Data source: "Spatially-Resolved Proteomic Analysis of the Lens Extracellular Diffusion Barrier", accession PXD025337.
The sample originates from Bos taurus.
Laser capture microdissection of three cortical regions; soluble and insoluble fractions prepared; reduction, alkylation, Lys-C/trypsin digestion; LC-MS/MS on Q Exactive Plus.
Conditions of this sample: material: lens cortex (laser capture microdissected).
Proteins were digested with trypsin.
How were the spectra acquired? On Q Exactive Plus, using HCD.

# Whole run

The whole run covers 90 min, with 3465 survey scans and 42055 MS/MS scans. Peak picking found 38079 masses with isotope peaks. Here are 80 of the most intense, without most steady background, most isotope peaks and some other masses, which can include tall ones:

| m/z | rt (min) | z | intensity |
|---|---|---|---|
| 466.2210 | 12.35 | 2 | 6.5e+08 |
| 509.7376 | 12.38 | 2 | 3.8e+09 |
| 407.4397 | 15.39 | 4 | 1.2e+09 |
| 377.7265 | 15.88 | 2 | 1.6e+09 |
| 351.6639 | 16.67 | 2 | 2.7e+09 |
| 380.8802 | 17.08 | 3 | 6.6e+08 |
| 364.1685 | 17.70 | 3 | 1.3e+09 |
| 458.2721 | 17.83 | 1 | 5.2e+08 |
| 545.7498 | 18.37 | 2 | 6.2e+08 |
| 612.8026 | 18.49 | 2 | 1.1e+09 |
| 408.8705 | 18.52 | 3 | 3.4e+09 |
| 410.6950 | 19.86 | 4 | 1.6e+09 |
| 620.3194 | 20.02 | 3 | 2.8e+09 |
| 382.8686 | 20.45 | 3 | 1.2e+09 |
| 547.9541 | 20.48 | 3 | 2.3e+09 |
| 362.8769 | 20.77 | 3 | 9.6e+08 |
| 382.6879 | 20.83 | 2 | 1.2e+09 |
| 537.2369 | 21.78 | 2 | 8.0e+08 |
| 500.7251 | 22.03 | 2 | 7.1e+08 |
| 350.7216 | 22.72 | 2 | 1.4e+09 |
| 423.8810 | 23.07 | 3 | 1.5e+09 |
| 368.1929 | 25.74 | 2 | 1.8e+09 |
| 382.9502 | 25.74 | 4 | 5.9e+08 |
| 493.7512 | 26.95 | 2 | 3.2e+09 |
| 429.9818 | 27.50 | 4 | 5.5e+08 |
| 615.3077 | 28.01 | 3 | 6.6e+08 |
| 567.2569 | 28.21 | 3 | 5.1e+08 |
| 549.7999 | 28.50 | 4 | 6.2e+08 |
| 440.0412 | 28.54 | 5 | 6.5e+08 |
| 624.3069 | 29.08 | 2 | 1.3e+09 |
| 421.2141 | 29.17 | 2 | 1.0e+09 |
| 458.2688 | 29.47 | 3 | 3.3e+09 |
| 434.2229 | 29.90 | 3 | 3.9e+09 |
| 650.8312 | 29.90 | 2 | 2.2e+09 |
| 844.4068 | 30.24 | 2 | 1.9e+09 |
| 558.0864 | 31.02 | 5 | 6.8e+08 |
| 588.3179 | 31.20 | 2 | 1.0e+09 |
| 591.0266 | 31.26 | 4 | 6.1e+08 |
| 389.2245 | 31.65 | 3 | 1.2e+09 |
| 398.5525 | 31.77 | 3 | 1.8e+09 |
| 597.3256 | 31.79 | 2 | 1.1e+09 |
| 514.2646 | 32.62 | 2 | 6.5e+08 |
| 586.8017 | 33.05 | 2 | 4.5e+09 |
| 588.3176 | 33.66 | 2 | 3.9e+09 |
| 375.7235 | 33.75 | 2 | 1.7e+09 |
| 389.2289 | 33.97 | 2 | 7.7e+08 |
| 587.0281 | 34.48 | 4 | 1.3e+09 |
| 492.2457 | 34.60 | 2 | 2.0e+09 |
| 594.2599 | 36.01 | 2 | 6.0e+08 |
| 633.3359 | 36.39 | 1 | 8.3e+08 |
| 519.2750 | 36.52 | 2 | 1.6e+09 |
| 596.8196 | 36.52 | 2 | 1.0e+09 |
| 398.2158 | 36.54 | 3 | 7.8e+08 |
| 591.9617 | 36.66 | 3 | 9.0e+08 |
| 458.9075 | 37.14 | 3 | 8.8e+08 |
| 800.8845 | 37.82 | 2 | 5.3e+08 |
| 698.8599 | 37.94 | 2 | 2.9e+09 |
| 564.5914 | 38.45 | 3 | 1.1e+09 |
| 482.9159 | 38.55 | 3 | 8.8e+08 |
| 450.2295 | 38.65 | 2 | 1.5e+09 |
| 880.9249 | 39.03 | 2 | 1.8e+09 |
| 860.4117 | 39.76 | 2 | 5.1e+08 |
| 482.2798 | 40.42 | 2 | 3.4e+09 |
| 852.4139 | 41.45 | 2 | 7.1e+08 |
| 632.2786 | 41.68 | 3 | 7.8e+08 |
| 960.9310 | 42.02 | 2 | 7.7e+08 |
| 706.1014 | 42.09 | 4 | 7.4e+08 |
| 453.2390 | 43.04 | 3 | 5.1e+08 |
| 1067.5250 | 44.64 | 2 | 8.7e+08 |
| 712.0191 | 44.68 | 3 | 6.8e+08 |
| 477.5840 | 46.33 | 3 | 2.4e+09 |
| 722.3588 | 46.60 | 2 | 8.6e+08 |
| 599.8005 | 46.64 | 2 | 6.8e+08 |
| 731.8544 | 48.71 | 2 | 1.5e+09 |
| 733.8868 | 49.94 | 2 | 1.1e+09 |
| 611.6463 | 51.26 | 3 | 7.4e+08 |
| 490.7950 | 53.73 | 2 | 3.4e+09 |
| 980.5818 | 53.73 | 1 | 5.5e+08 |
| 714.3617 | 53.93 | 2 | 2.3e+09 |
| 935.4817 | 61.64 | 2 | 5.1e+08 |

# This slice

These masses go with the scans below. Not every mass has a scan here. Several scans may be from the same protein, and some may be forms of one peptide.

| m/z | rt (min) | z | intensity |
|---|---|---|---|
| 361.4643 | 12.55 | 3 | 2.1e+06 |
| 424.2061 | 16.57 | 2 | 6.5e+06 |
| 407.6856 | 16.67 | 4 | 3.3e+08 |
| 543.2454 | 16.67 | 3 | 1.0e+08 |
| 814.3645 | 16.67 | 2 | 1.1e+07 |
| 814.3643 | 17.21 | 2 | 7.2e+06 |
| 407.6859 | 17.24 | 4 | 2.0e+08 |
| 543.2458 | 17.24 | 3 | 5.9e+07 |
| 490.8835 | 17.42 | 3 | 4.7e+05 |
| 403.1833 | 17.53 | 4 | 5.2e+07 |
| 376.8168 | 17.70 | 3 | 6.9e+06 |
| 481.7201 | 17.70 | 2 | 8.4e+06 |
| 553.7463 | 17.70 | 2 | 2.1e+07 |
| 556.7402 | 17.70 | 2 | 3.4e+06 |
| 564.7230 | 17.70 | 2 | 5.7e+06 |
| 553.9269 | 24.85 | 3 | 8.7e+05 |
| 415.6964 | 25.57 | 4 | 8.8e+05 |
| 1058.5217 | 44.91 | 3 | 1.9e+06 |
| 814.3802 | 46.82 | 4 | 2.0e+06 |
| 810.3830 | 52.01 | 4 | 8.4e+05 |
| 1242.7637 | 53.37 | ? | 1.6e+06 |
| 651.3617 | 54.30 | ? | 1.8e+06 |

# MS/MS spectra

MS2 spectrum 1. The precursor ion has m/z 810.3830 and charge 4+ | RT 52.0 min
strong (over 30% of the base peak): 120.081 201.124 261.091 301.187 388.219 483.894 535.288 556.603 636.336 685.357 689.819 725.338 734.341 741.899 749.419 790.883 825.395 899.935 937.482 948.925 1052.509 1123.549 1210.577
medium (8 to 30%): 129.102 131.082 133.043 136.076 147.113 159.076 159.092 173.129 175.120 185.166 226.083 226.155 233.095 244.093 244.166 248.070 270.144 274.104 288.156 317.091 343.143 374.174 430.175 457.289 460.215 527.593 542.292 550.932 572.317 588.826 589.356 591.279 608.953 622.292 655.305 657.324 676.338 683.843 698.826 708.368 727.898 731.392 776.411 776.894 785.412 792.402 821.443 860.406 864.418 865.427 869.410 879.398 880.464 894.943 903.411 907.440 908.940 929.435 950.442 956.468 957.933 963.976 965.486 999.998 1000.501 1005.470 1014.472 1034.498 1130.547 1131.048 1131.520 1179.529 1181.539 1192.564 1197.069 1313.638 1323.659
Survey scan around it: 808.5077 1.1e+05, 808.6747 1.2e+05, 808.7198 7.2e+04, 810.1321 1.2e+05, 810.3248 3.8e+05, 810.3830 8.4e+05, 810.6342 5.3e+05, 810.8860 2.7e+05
Best match: RYRLPS(+79.97)NVDQSALSC(+57.02)SLSADGMLTFSGPK selected as M+1 [99%]
Peak annotations:
120.081 → Imm-F
129.102 → y1-H2O
131.082 → int(SA-CO)
133.043 → Imm-C(cam)
136.076 → Imm-Y
147.113 → y1
159.076 → int(SA)
173.129 → int(LS-CO)
201.124 → int(LS)
226.155 → y2-H2O
244.093 → int(DQ)
244.166 → y2
248.070 → int(SC(+57.02))
270.144 → int(SLS-H2O)
274.104 → int(SAD)
288.156 → int(SLS)
301.187 → y3
388.219 → y4
527.593 → b13+++
535.288 → y5
542.292 → b9-H3PO4++
556.603 → b14+++
589.356 → b4
591.279 → b9++
636.336 → y6
655.305 → b10++
685.357 → b12-H3PO4++
689.819 → b11-H2O++
698.826 → b11++
725.338 → b12-H2O++
734.341 → b12++
741.899 → b13-H3PO4++
749.419 → y7
785.412 → b14-H3PO4++
790.883 → b13++
825.395 → b14-H2O++
865.427 → b15-H3PO4++
880.464 → y8
908.940 → b16-H3PO4++
937.482 → y9
948.925 → b16-H2O++
957.933 → b16++
965.486 → b17-H3PO4++
1005.470 → b17-H2O++
1014.472 → b17++
1034.498 → y10-H2O
1052.509 → y10
1123.549 → y11
1130.547 → b21-H3PO4++
1131.048 → b21-H3PO4++ M+1
1179.529 → b21++
1181.539 → b9
1192.564 → y12-H2O
1210.577 → y12
1323.659 → y13

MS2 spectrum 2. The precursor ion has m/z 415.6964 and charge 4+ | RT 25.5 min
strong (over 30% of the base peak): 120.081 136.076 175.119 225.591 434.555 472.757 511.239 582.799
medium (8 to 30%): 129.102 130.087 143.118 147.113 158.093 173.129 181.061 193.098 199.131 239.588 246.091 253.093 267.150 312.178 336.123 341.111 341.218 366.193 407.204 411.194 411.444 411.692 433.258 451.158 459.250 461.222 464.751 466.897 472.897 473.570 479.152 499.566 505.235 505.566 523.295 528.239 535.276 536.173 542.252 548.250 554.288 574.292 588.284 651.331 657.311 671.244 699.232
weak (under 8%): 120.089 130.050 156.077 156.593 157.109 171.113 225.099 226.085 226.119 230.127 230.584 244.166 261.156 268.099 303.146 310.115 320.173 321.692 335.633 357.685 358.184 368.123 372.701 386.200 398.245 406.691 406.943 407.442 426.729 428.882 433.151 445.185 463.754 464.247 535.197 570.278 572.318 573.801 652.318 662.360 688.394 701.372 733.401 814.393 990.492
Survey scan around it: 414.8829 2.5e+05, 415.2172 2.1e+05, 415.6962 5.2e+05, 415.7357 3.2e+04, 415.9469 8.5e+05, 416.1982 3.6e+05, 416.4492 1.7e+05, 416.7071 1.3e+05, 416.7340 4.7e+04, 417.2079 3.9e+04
Best match: QDDHGYISREFHR [99%]
Peak annotations:
120.081 → Imm-F
136.076 → Imm-Y
156.593 → y2++
157.109 → y1-H2O
158.093 → y1-NH3
175.119 → y1
225.099 → int(DH-CO)
226.085 → b2-H2O
230.127 → y3++
239.588 → b4-H2O++
253.093 → int(DH)
268.099 → b5-H2O++
310.115 → int(DHG)
312.178 → y2
341.111 → b3-H2O
368.123 → int(DDH)
372.701 → y5++
411.194 → precursor-H2O++++
411.444 → precursor-NH3++++
411.692 → precursor-NH3++++ M+1
434.555 → y10+++
459.250 → y3
463.754 → y7-H2O++
464.247 → y7-NH3++
472.757 → y7++
472.897 → y11+++
479.152 → b4-NH3
511.239 → y12+++
536.173 → b5-NH3
554.288 → y8++
570.278 → y4-H2O
574.292 → y9-NH3++
582.799 → y9++
588.284 → y4
651.331 → y10++
699.232 → b6-NH3
814.393 → y6-NH3

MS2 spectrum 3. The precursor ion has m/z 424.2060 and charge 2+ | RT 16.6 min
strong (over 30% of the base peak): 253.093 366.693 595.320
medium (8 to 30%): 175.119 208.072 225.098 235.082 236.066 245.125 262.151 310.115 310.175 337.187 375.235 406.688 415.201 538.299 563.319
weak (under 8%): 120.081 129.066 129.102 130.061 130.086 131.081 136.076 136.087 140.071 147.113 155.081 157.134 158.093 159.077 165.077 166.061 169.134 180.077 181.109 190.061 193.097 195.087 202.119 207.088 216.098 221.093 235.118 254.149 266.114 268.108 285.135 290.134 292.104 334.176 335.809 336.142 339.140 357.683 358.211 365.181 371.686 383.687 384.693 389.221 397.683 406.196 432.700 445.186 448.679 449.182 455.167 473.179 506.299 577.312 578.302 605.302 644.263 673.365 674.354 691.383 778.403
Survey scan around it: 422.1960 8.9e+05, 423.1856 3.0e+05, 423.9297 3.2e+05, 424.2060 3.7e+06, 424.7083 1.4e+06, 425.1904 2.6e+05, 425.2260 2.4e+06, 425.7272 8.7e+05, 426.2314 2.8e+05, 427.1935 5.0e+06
Best match: DHGYISR [99%]
Peak annotations:
136.076 → Imm-Y
158.093 → y1-NH3
175.119 → y1
193.097 → int(GY-CO)
195.087 → int(HG)
221.093 → int(GY)
225.098 → a2
235.082 → b2-H2O
245.125 → y2-NH3
253.093 → b2
262.151 → y2
292.104 → b3-H2O
310.115 → b3
334.176 → int(GYI)
358.211 → y3-NH3
366.693 → y6++
375.235 → y3
415.201 → precursor-H2O++
445.186 → a4
455.167 → b4-H2O
473.179 → b4
538.299 → y4
577.312 → y5-H2O
595.320 → y5

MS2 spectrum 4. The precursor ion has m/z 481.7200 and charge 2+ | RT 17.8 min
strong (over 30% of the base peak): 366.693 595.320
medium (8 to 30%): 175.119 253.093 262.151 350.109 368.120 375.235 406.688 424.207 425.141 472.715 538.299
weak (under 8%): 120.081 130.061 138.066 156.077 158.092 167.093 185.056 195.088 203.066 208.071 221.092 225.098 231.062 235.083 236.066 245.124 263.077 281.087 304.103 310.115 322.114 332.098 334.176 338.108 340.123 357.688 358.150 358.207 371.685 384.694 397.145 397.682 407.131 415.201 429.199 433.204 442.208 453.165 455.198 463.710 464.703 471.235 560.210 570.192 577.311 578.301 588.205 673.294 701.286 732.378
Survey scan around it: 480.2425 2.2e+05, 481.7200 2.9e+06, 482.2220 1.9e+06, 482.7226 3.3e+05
Against scan 3, the neutral mass is about 115.03 Da heavier. The peaks in common include scan 3's y1, y2, y3, y4, y5 and y6++. Shifted by that mass: that scan's b2 to 368.120 (b3 here), b3 to 425.141 (b4 here), b4 to 588.205 (b5 here).
Best match: DDHGYISR [99%]
Peak annotations:
158.092 → y1-NH3
167.093 → int(HG-CO)
175.119 → y1
195.088 → int(HG)
203.066 → a2
221.092 → int(GY)
225.098 → int(DH-CO)
231.062 → b2
245.124 → y2-NH3
253.093 → int(DH)
262.151 → y2
310.115 → int(DHG)
334.176 → int(GYI)
340.123 → a3
350.109 → b3-H2O
357.688 → y6-H2O++
358.150 → int(HGY)
358.207 → y3-NH3
366.693 → y6++
368.120 → b3
375.235 → y3
397.145 → a4
407.131 → b4-H2O
415.201 → y7-H2O++
424.207 → y7++
425.141 → b4
471.235 → int(HGYI)
472.715 → precursor-H2O++
538.299 → y4
560.210 → a5
570.192 → b5-H2O
577.311 → y5-H2O
588.205 → b5
595.320 → y5
673.294 → a6
701.286 → b6
732.378 → y6

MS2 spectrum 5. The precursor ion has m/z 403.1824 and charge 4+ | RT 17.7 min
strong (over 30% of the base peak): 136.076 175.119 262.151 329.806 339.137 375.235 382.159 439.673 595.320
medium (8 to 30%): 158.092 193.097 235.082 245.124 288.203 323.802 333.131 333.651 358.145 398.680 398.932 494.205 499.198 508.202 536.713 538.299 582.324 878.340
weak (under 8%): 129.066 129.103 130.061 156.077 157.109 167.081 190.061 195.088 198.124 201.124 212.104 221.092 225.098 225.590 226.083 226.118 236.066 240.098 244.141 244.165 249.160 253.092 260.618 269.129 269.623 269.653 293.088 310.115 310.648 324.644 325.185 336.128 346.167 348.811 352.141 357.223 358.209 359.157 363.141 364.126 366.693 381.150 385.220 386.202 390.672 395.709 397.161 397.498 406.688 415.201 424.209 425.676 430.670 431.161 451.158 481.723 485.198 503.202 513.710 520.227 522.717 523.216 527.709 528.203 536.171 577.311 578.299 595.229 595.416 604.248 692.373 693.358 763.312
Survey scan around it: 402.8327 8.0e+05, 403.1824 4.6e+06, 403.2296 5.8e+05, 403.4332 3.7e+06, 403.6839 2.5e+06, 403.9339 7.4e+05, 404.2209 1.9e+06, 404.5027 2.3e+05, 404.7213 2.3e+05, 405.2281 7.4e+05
Best match: unknown

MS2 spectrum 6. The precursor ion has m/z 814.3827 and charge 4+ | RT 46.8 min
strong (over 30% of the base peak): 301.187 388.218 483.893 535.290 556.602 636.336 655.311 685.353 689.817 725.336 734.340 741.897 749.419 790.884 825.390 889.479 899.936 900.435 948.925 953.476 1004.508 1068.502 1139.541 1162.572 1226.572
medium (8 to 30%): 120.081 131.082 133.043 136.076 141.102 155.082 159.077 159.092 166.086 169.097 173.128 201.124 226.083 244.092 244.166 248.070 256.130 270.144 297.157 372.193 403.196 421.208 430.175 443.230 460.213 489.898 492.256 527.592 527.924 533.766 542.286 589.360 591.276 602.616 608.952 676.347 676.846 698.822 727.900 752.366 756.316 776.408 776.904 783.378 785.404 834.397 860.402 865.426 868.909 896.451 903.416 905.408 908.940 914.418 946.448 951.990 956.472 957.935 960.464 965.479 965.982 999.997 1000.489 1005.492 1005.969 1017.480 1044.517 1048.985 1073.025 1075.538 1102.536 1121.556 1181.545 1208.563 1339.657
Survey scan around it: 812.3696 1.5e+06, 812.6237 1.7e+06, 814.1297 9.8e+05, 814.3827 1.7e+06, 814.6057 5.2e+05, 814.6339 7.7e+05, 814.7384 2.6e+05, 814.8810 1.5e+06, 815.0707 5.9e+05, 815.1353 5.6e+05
Best match: RYRLPS(+79.97)NVDQSALSC(+57.02)SLSADGM(+15.99)LTFSGPK selected as M+1 [99%]
Peak annotations:
120.081 → Imm-F
131.082 → int(SA-CO)
133.043 → Imm-C(cam)
136.076 → Imm-Y
155.082 → int(GP)
159.077 → int(SA)
173.128 → int(LS-CO)
201.124 → int(LS)
244.092 → int(DQ)
244.166 → y2
248.070 → int(SC(+57.02))
301.187 → y3
388.218 → y4
489.898 → b12+++
527.592 → b13+++
527.924 → b13+++ M+1
533.766 → b8++
535.290 → y5
542.286 → b9-H3PO4++
556.602 → b14+++
589.360 → b4
591.276 → b9++
636.336 → y6
655.311 → b10++
685.353 → b12-H3PO4++
689.817 → b11-H2O++
698.822 → b11++
725.336 → b12-H2O++
734.340 → b12++
741.897 → b13-H3PO4++
749.419 → y7
785.404 → b14-H3PO4++
790.884 → b13++
825.390 → b14-H2O++
834.397 → b14++
865.426 → b15-H3PO4++
889.479 → y9-CH4SO
896.451 → y8
905.408 → b15-H2O++
908.940 → b16-H3PO4++
914.418 → b15++
948.925 → b16-H2O++
953.476 → y9
957.935 → b16++
965.479 → b17-H3PO4++
965.982 → b17-H3PO4++ M+1
1004.508 → y10-CH4SO
1044.517 → b19-H3PO4++
1048.985 → b18-H2O++
1068.502 → y10
1075.538 → y11-CH4SO
1139.541 → y11
1162.572 → y12-CH4SO
1181.545 → b9
1208.563 → y12-H2O
1226.572 → y12
1339.657 → y13

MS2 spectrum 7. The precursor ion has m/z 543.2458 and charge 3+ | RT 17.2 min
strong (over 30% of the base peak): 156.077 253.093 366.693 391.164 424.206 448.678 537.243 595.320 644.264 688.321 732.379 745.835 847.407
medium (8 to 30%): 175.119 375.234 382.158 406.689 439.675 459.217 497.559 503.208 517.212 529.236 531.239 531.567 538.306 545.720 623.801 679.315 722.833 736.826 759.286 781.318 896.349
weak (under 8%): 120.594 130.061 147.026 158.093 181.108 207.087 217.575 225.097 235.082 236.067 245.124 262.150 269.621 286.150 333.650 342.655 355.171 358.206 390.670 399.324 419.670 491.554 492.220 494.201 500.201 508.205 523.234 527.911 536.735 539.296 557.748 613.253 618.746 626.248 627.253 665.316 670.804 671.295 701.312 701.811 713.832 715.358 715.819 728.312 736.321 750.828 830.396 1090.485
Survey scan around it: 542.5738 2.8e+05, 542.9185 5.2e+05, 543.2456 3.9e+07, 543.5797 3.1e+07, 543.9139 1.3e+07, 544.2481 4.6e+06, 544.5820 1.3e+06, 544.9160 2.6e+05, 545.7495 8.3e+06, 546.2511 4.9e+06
Relative to scan 4, this peptide measures about 665.29 Da heavier. Recurring here: scan 4's y1, y2, y3, y5, y6, y6++ and y7++. Moved by the same mass: scan 4's b2 to 896.349 (b7 here).
Best match: HN(+0.98)ERQDDHGYISR [99%]
Peak annotations:
158.093 → y1-NH3
175.119 → y1
225.097 → a2
235.082 → b2-H2O
236.067 → b2-NH3
245.124 → y2-NH3
253.093 → b2
262.150 → y2
269.621 → b4++
286.150 → int(ER)
333.650 → b5++
358.206 → y3-NH3
366.693 → y6++
375.234 → y3
382.158 → b6-H2O++
391.164 → b6++
424.206 → y7++
439.675 → b7-H2O++
448.678 → b7++
459.217 → y11+++
497.559 → y12+++
508.205 → b8-H2O++
517.212 → b8++
529.236 → int(N(+0.98)ERQ)
537.243 → precursor-H2O+++
545.720 → b9++
595.320 → y5
623.801 → y10++
627.253 → b10++
679.315 → y11-H2O++
688.321 → y11++
715.358 → y6-NH3
732.379 → y6
736.826 → y12-H2O++
745.835 → y12++
781.318 → b6
847.407 → y7
896.349 → b7
1090.485 → y9

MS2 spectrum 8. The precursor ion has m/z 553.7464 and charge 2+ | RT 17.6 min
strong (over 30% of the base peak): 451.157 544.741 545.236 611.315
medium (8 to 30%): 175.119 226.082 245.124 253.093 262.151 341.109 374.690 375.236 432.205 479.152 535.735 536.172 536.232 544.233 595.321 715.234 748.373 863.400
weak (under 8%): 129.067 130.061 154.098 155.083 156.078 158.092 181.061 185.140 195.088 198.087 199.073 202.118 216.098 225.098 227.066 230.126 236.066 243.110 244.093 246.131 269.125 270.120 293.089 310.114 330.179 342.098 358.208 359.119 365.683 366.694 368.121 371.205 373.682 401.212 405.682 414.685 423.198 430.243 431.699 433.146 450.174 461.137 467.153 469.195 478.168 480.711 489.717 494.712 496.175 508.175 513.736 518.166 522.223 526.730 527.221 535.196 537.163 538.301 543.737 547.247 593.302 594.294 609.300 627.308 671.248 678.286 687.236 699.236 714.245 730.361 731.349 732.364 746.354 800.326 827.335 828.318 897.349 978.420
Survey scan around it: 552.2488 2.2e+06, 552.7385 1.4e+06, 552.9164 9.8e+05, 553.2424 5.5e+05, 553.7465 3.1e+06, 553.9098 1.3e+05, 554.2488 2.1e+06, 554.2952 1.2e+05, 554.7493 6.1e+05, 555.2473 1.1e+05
Best match: unassigned

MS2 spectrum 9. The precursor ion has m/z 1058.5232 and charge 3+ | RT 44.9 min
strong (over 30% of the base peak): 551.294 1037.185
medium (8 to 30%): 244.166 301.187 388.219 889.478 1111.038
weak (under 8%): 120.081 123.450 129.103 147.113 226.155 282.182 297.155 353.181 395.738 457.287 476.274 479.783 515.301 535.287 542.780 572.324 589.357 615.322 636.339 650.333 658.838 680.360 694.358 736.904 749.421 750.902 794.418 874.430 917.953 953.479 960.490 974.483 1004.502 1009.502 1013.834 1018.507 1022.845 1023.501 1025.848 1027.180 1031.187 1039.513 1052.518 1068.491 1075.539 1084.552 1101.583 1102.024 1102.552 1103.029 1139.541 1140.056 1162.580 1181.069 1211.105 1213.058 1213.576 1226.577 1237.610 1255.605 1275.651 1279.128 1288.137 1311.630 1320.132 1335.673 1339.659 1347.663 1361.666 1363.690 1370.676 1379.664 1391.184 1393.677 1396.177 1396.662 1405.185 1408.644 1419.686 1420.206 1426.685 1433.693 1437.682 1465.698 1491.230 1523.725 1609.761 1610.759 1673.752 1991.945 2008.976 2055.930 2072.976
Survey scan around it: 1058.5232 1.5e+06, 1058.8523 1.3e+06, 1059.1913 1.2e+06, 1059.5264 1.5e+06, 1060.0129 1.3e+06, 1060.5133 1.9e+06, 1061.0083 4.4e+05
Best match: RYRLPSNVDQSALSC(+57.02)SLSADGM(+15.99)LTFSGPK [99%]
Peak annotations:
120.081 → Imm-F
129.103 → y1-H2O
147.113 → y1
226.155 → y2-H2O
244.166 → y2
301.187 → y3
388.219 → y4
476.274 → b3
535.287 → y5
542.780 → b9-NH3++
551.294 → b9++
572.324 → b4-NH3
589.357 → b4
615.322 → b10++
636.339 → y6
650.333 → b11-NH3++
658.838 → b11++
694.358 → b12++
749.421 → y7
750.902 → b13++
794.418 → b14++
874.430 → b15++
889.478 → y9-CH4SO
917.953 → b16++
953.479 → y9
974.483 → b17++
1004.502 → y10-CH4SO
1009.502 → b18-NH3++
1037.185 → precursor-CH4SO+++
1052.518 → precursor-H2O+++
1075.539 → y11-CH4SO
1084.552 → b9-NH3
1101.583 → b9
1102.024 → b20-H2O++
1111.038 → b20++
1139.541 → y11
1162.580 → y12-CH4SO
1213.058 → b22++
1226.577 → y12
1275.651 → y13-CH4SO
1311.630 → b24-NH3++
1320.132 → b24++
1339.659 → y13
1370.676 → b12-NH3
1393.677 → b25++
1426.685 → y14
1465.698 → b27++
1609.761 → y16-CH4SO
1610.759 → y16-CH4SO M+1
1673.752 → y16
2008.976 → y20-CH4SO
2055.930 → y20-NH3
2072.976 → y20

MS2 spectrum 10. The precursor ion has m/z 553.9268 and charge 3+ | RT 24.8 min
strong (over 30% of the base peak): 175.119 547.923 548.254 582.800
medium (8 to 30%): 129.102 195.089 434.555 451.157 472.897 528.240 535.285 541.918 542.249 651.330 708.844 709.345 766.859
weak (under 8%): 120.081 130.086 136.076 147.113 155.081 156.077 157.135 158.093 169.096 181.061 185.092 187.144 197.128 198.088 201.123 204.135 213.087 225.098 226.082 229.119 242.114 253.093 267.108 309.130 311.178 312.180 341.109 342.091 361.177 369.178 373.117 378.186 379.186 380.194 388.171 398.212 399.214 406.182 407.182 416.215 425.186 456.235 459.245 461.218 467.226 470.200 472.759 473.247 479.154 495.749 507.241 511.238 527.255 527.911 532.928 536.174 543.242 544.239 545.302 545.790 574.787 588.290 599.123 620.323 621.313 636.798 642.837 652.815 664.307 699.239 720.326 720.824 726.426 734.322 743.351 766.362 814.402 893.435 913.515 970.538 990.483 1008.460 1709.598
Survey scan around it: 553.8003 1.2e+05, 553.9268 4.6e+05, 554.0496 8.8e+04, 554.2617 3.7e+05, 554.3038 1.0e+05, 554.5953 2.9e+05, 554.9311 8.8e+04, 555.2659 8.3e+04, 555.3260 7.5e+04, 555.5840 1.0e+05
Same neutral mass as scan 2, at another charge. Shared peaks include that scan's y3, y4, y7++, y9++, y10++, y10+++, y11+++ and y12+++.
Best match: QDDHGYISREFHR [99%]
Peak annotations:
120.081 → Imm-F
136.076 → Imm-Y
158.093 → y1-NH3
175.119 → y1
195.089 → int(HG)
201.123 → int(IS)
225.098 → int(DH-CO)
226.082 → b2-H2O
253.093 → int(DH)
312.180 → y2
341.109 → b3-H2O
342.091 → b3-NH3
416.215 → y6++
434.555 → y10+++
459.245 → y3
472.759 → y7++
472.897 → y11+++
479.154 → b4-NH3
511.238 → y12+++
536.174 → b5-NH3
547.923 → precursor-H2O+++
548.254 → precursor-NH3+++
582.800 → y9++
588.290 → y4
651.330 → y10++
699.239 → b6-NH3
708.844 → y11++
709.345 → y11++ M+1
734.322 → b12-H2O++
766.362 → y12++
766.859 → y12++ M+1
814.402 → y6-NH3

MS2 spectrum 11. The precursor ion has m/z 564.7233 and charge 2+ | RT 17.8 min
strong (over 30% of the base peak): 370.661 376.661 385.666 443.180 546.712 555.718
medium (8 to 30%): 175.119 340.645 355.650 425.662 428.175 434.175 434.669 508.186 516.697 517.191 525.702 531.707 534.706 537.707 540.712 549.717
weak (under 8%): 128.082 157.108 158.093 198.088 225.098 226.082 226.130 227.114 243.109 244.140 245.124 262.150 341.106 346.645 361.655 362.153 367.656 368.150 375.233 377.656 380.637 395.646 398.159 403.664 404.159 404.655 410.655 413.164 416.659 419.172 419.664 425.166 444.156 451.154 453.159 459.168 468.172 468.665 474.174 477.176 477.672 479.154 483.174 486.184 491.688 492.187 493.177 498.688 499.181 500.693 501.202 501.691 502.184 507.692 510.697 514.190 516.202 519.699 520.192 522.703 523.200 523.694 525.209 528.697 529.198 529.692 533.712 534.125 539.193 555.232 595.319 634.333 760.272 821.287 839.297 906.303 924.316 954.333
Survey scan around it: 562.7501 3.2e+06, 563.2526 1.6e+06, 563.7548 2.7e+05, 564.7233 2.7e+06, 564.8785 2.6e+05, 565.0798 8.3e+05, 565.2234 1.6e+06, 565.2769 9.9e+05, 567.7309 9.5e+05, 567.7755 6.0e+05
Best match: unassigned

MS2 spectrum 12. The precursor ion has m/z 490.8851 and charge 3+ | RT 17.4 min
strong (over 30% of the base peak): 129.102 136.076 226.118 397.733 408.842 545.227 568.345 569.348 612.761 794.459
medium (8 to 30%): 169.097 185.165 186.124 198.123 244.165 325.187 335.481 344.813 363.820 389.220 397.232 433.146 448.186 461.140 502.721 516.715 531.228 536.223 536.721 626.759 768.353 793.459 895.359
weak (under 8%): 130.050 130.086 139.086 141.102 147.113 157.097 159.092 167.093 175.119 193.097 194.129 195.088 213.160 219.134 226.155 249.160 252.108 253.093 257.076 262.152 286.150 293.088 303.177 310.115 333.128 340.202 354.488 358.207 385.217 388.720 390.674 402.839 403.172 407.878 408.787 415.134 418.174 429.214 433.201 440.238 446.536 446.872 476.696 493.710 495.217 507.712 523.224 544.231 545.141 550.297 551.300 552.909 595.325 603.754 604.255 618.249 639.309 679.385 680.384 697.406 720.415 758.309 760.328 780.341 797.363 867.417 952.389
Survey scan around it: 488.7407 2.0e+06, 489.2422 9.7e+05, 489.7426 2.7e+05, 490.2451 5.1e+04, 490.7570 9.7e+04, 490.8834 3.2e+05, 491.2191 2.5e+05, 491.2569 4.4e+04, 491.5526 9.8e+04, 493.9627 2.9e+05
Best match: HNERQDDHGYIS [95%]
Peak annotations:
136.076 → Imm-Y
219.134 → y2
252.108 → b2
310.115 → int(DHG)
390.674 → b6++
448.186 → b7++
507.712 → b8-H2O++
516.715 → b8++
536.223 → b9-H2O++
536.721 → b9-NH3++
545.227 → b9++
618.249 → b10-NH3++
626.759 → b10++
780.341 → b6
895.359 → b7

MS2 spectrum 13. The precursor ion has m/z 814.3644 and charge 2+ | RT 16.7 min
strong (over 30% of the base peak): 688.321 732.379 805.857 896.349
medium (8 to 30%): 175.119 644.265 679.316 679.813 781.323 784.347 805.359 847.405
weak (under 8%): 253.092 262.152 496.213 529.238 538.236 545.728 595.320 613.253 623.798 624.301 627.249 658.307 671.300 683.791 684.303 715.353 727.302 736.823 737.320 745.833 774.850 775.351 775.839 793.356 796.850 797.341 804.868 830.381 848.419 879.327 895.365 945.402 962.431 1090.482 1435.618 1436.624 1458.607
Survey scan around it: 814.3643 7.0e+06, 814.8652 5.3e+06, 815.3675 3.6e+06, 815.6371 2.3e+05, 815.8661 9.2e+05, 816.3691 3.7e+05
The same neutral mass as scan 7, at another charge. Shared peaks include that scan's y2, y5, y6, y7, y9, y10++, y11++ and y12++.
Best match: HN(+0.98)ERQDDHGYISR [99%]
Peak annotations:
175.119 → y1
253.092 → b2
262.152 → y2
529.238 → int(N(+0.98)ERQ)
538.236 → b4
595.320 → y5
623.798 → y10++
624.301 → y10++ M+1
627.249 → b10++
679.316 → y11-H2O++
679.813 → y11-NH3++
683.791 → b11++
688.321 → y11++
715.353 → y6-NH3
727.302 → b12++
732.379 → y6
736.823 → y12-H2O++
737.320 → y12-NH3++
745.833 → y12++
781.323 → b6
805.359 → precursor-H2O++
805.857 → precursor-NH3++
830.381 → y7-NH3
847.405 → y7
879.327 → b7-NH3
896.349 → b7
945.402 → y8-NH3
962.431 → y8
1090.482 → y9

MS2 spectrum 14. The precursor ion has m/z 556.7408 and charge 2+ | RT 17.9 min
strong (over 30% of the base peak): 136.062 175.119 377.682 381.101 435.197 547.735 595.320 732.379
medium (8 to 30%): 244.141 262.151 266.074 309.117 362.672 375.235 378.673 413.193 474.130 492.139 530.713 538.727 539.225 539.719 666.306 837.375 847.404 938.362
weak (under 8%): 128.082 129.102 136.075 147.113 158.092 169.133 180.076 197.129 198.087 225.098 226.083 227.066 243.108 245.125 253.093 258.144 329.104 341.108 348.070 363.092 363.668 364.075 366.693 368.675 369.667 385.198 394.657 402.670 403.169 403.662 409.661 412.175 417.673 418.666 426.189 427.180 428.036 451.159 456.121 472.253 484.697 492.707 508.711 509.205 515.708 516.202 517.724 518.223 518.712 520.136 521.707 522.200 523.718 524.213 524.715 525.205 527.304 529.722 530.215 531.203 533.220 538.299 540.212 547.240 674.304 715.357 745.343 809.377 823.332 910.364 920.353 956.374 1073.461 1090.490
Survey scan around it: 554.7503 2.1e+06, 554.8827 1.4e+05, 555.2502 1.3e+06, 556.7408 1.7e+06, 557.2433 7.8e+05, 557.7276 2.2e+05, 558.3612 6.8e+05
Relative to scan 4, this peptide measures about 150.04 Da heavier. The two peak together, so the shorter may have broken off the longer in the ion source. Recurring here: that scan's y1, y2, y3, y4, y5, y6 and y6++. Moved by the same mass: scan 4's b2 to 381.101 (b3 here).
Best match: QDDHGYISR + a sodium ion in place of a proton (+21.982 Da) (site open) [90%]
Peak annotations:
136.075 → Imm-Y
158.092 → y1-NH3
175.119 → y1
225.098 → int(DH-CO)
244.141 → y2-H2O
245.125 → y2-NH3
253.093 → int(DH)
262.151 → y2
266.074 → b2
363.092 → b3-H2O
364.075 → b3-NH3
366.693 → y6++
375.235 → y3
381.101 → b3
492.707 → y8++
538.299 → y4
547.735 → precursor-H2O++
595.320 → y5
715.357 → y6-NH3
732.379 → y6
847.404 → y7
910.364 → a8
920.353 → b8-H2O
938.362 → b8

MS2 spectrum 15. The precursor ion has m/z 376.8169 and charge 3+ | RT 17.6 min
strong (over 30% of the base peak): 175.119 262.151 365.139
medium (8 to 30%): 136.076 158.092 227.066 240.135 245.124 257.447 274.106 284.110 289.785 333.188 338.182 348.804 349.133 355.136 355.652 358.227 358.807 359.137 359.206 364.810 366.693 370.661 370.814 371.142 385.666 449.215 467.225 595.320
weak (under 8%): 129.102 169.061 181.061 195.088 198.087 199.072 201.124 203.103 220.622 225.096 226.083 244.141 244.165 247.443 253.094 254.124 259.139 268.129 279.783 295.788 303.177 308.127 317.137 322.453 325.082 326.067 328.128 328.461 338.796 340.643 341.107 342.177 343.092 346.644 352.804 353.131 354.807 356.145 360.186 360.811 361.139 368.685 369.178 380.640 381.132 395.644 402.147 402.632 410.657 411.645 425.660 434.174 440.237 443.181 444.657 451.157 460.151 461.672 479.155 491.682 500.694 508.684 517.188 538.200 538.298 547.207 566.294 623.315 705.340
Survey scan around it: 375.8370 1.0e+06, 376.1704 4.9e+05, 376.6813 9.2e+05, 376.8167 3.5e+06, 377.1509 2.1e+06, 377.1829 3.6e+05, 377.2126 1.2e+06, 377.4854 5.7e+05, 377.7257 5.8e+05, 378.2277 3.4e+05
Relative to scan 14, this peptide measures about 15.96 Da heavier. The peaks in common include scan 14's y1, y2, y4, y5 and y6++. Moved by the same mass, divided by the ion's charge: scan 14's y8++ to 500.694.
Best match: QDDHGYISR with a calcium ion in place of two protons (+37.947 Da); the site is not settled [90%]
Peak annotations:
136.076 → Imm-Y
158.092 → y1-NH3
175.119 → y1
226.083 → b2-H2O
227.066 → b2-NH3
244.141 → y2-H2O
245.124 → y2-NH3
262.151 → y2
295.788 → y7+++
366.693 → y6++
370.814 → precursor-H2O+++
371.142 → precursor-NH3+++
434.174 → y7-H2O++
443.181 → y7++
500.694 → y8++
538.298 → y4
595.320 → y5

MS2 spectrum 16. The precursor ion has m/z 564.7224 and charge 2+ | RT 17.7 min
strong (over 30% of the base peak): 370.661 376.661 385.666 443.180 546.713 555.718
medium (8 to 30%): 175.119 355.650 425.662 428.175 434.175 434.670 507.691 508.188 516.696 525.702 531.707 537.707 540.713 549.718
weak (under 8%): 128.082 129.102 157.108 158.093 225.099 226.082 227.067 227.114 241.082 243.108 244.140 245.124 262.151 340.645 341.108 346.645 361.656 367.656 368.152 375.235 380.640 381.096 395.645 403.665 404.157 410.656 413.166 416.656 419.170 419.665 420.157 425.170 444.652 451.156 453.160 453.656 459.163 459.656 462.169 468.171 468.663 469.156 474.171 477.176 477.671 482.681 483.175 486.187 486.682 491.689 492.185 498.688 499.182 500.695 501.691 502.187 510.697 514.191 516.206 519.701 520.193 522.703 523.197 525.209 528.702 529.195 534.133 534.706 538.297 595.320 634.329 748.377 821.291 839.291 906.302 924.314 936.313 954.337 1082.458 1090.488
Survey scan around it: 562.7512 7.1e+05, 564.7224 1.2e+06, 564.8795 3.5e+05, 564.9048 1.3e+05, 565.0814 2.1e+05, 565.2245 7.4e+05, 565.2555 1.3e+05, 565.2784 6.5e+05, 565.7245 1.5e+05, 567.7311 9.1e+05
The same neutral mass as scan 15, in a different charge state and at about the same time. Shared peaks include that scan's y1, y2, y4, y5, y7++ and y8++.
Best match: QDDHGYISR with a calcium ion in place of two protons (+37.947 Da); the site is not settled [90%]
Peak annotations:
157.108 → y1-H2O
158.093 → y1-NH3
175.119 → y1
226.082 → b2-H2O
227.067 → b2-NH3
244.140 → y2-H2O
245.124 → y2-NH3
262.151 → y2
375.235 → y3
434.175 → y7-H2O++
434.670 → y7-NH3++
443.180 → y7++
468.663 → b8-H2O++
469.156 → b8-NH3++
477.671 → b8++
491.689 → y8-H2O++
492.185 → y8-NH3++
500.695 → y8++
534.133 → b4
538.297 → y4
555.718 → precursor-H2O++
595.320 → y5
936.313 → b8-H2O
954.337 → b8

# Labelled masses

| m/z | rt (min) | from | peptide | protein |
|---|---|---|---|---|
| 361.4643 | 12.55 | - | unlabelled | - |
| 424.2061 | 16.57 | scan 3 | DHGYISR | CRYAA |
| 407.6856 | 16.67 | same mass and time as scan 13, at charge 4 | HN(+0.98)ERQDDHGYISR | CRYAA |
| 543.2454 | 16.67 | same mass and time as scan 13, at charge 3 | HN(+0.98)ERQDDHGYISR | CRYAA |
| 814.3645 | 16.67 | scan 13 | HN(+0.98)ERQDDHGYISR | CRYAA |
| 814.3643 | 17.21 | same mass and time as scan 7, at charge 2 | HN(+0.98)ERQDDHGYISR | CRYAA |
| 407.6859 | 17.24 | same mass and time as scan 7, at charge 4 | HN(+0.98)ERQDDHGYISR | CRYAA |
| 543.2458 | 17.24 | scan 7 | HN(+0.98)ERQDDHGYISR | CRYAA |
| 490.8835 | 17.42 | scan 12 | HNERQDDHGYIS | CRYAA |
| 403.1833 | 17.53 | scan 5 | unlabelled | - |
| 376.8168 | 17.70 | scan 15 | QDDHGYISR with a calcium ion in place of two protons (+37.947 Da) (unlocalised) | CRYAA |
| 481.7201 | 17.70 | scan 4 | DDHGYISR | CRYAA |
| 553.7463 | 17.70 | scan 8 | unlabelled | - |
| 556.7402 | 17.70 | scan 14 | QDDHGYISR plus a sodium ion in place of a proton (+21.982 Da), site not determined | CRYAA |
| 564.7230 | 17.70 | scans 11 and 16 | QDDHGYISR and a calcium ion in place of two protons (+37.947 Da), position not fixed by the fragments | CRYAA |
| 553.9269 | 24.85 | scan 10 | QDDHGYISREFHR | CRYAA |
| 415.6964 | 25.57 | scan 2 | QDDHGYISREFHR | CRYAA |
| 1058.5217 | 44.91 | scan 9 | RYRLPSNVDQSALSC(+57.02)SLSADGM(+15.99)LTFSGPK | CRYAA |
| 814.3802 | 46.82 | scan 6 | RYRLPS(+79.97)NVDQSALSC(+57.02)SLSADGM(+15.99)LTFSGPK selected as M+1 | CRYAA |
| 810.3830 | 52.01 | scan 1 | RYRLPS(+79.97)NVDQSALSC(+57.02)SLSADGMLTFSGPK selected as M+1 | CRYAA |
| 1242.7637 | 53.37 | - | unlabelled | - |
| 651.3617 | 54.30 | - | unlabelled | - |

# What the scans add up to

- Scans 1, 2, 3, 4, 6, 7, 9, 10, 12, 13, 14, 15 and 16: 7 peptides of Alpha-crystallin A chain (CRYAA, P02470). These scans cover residues 100-145 of its 173 residues.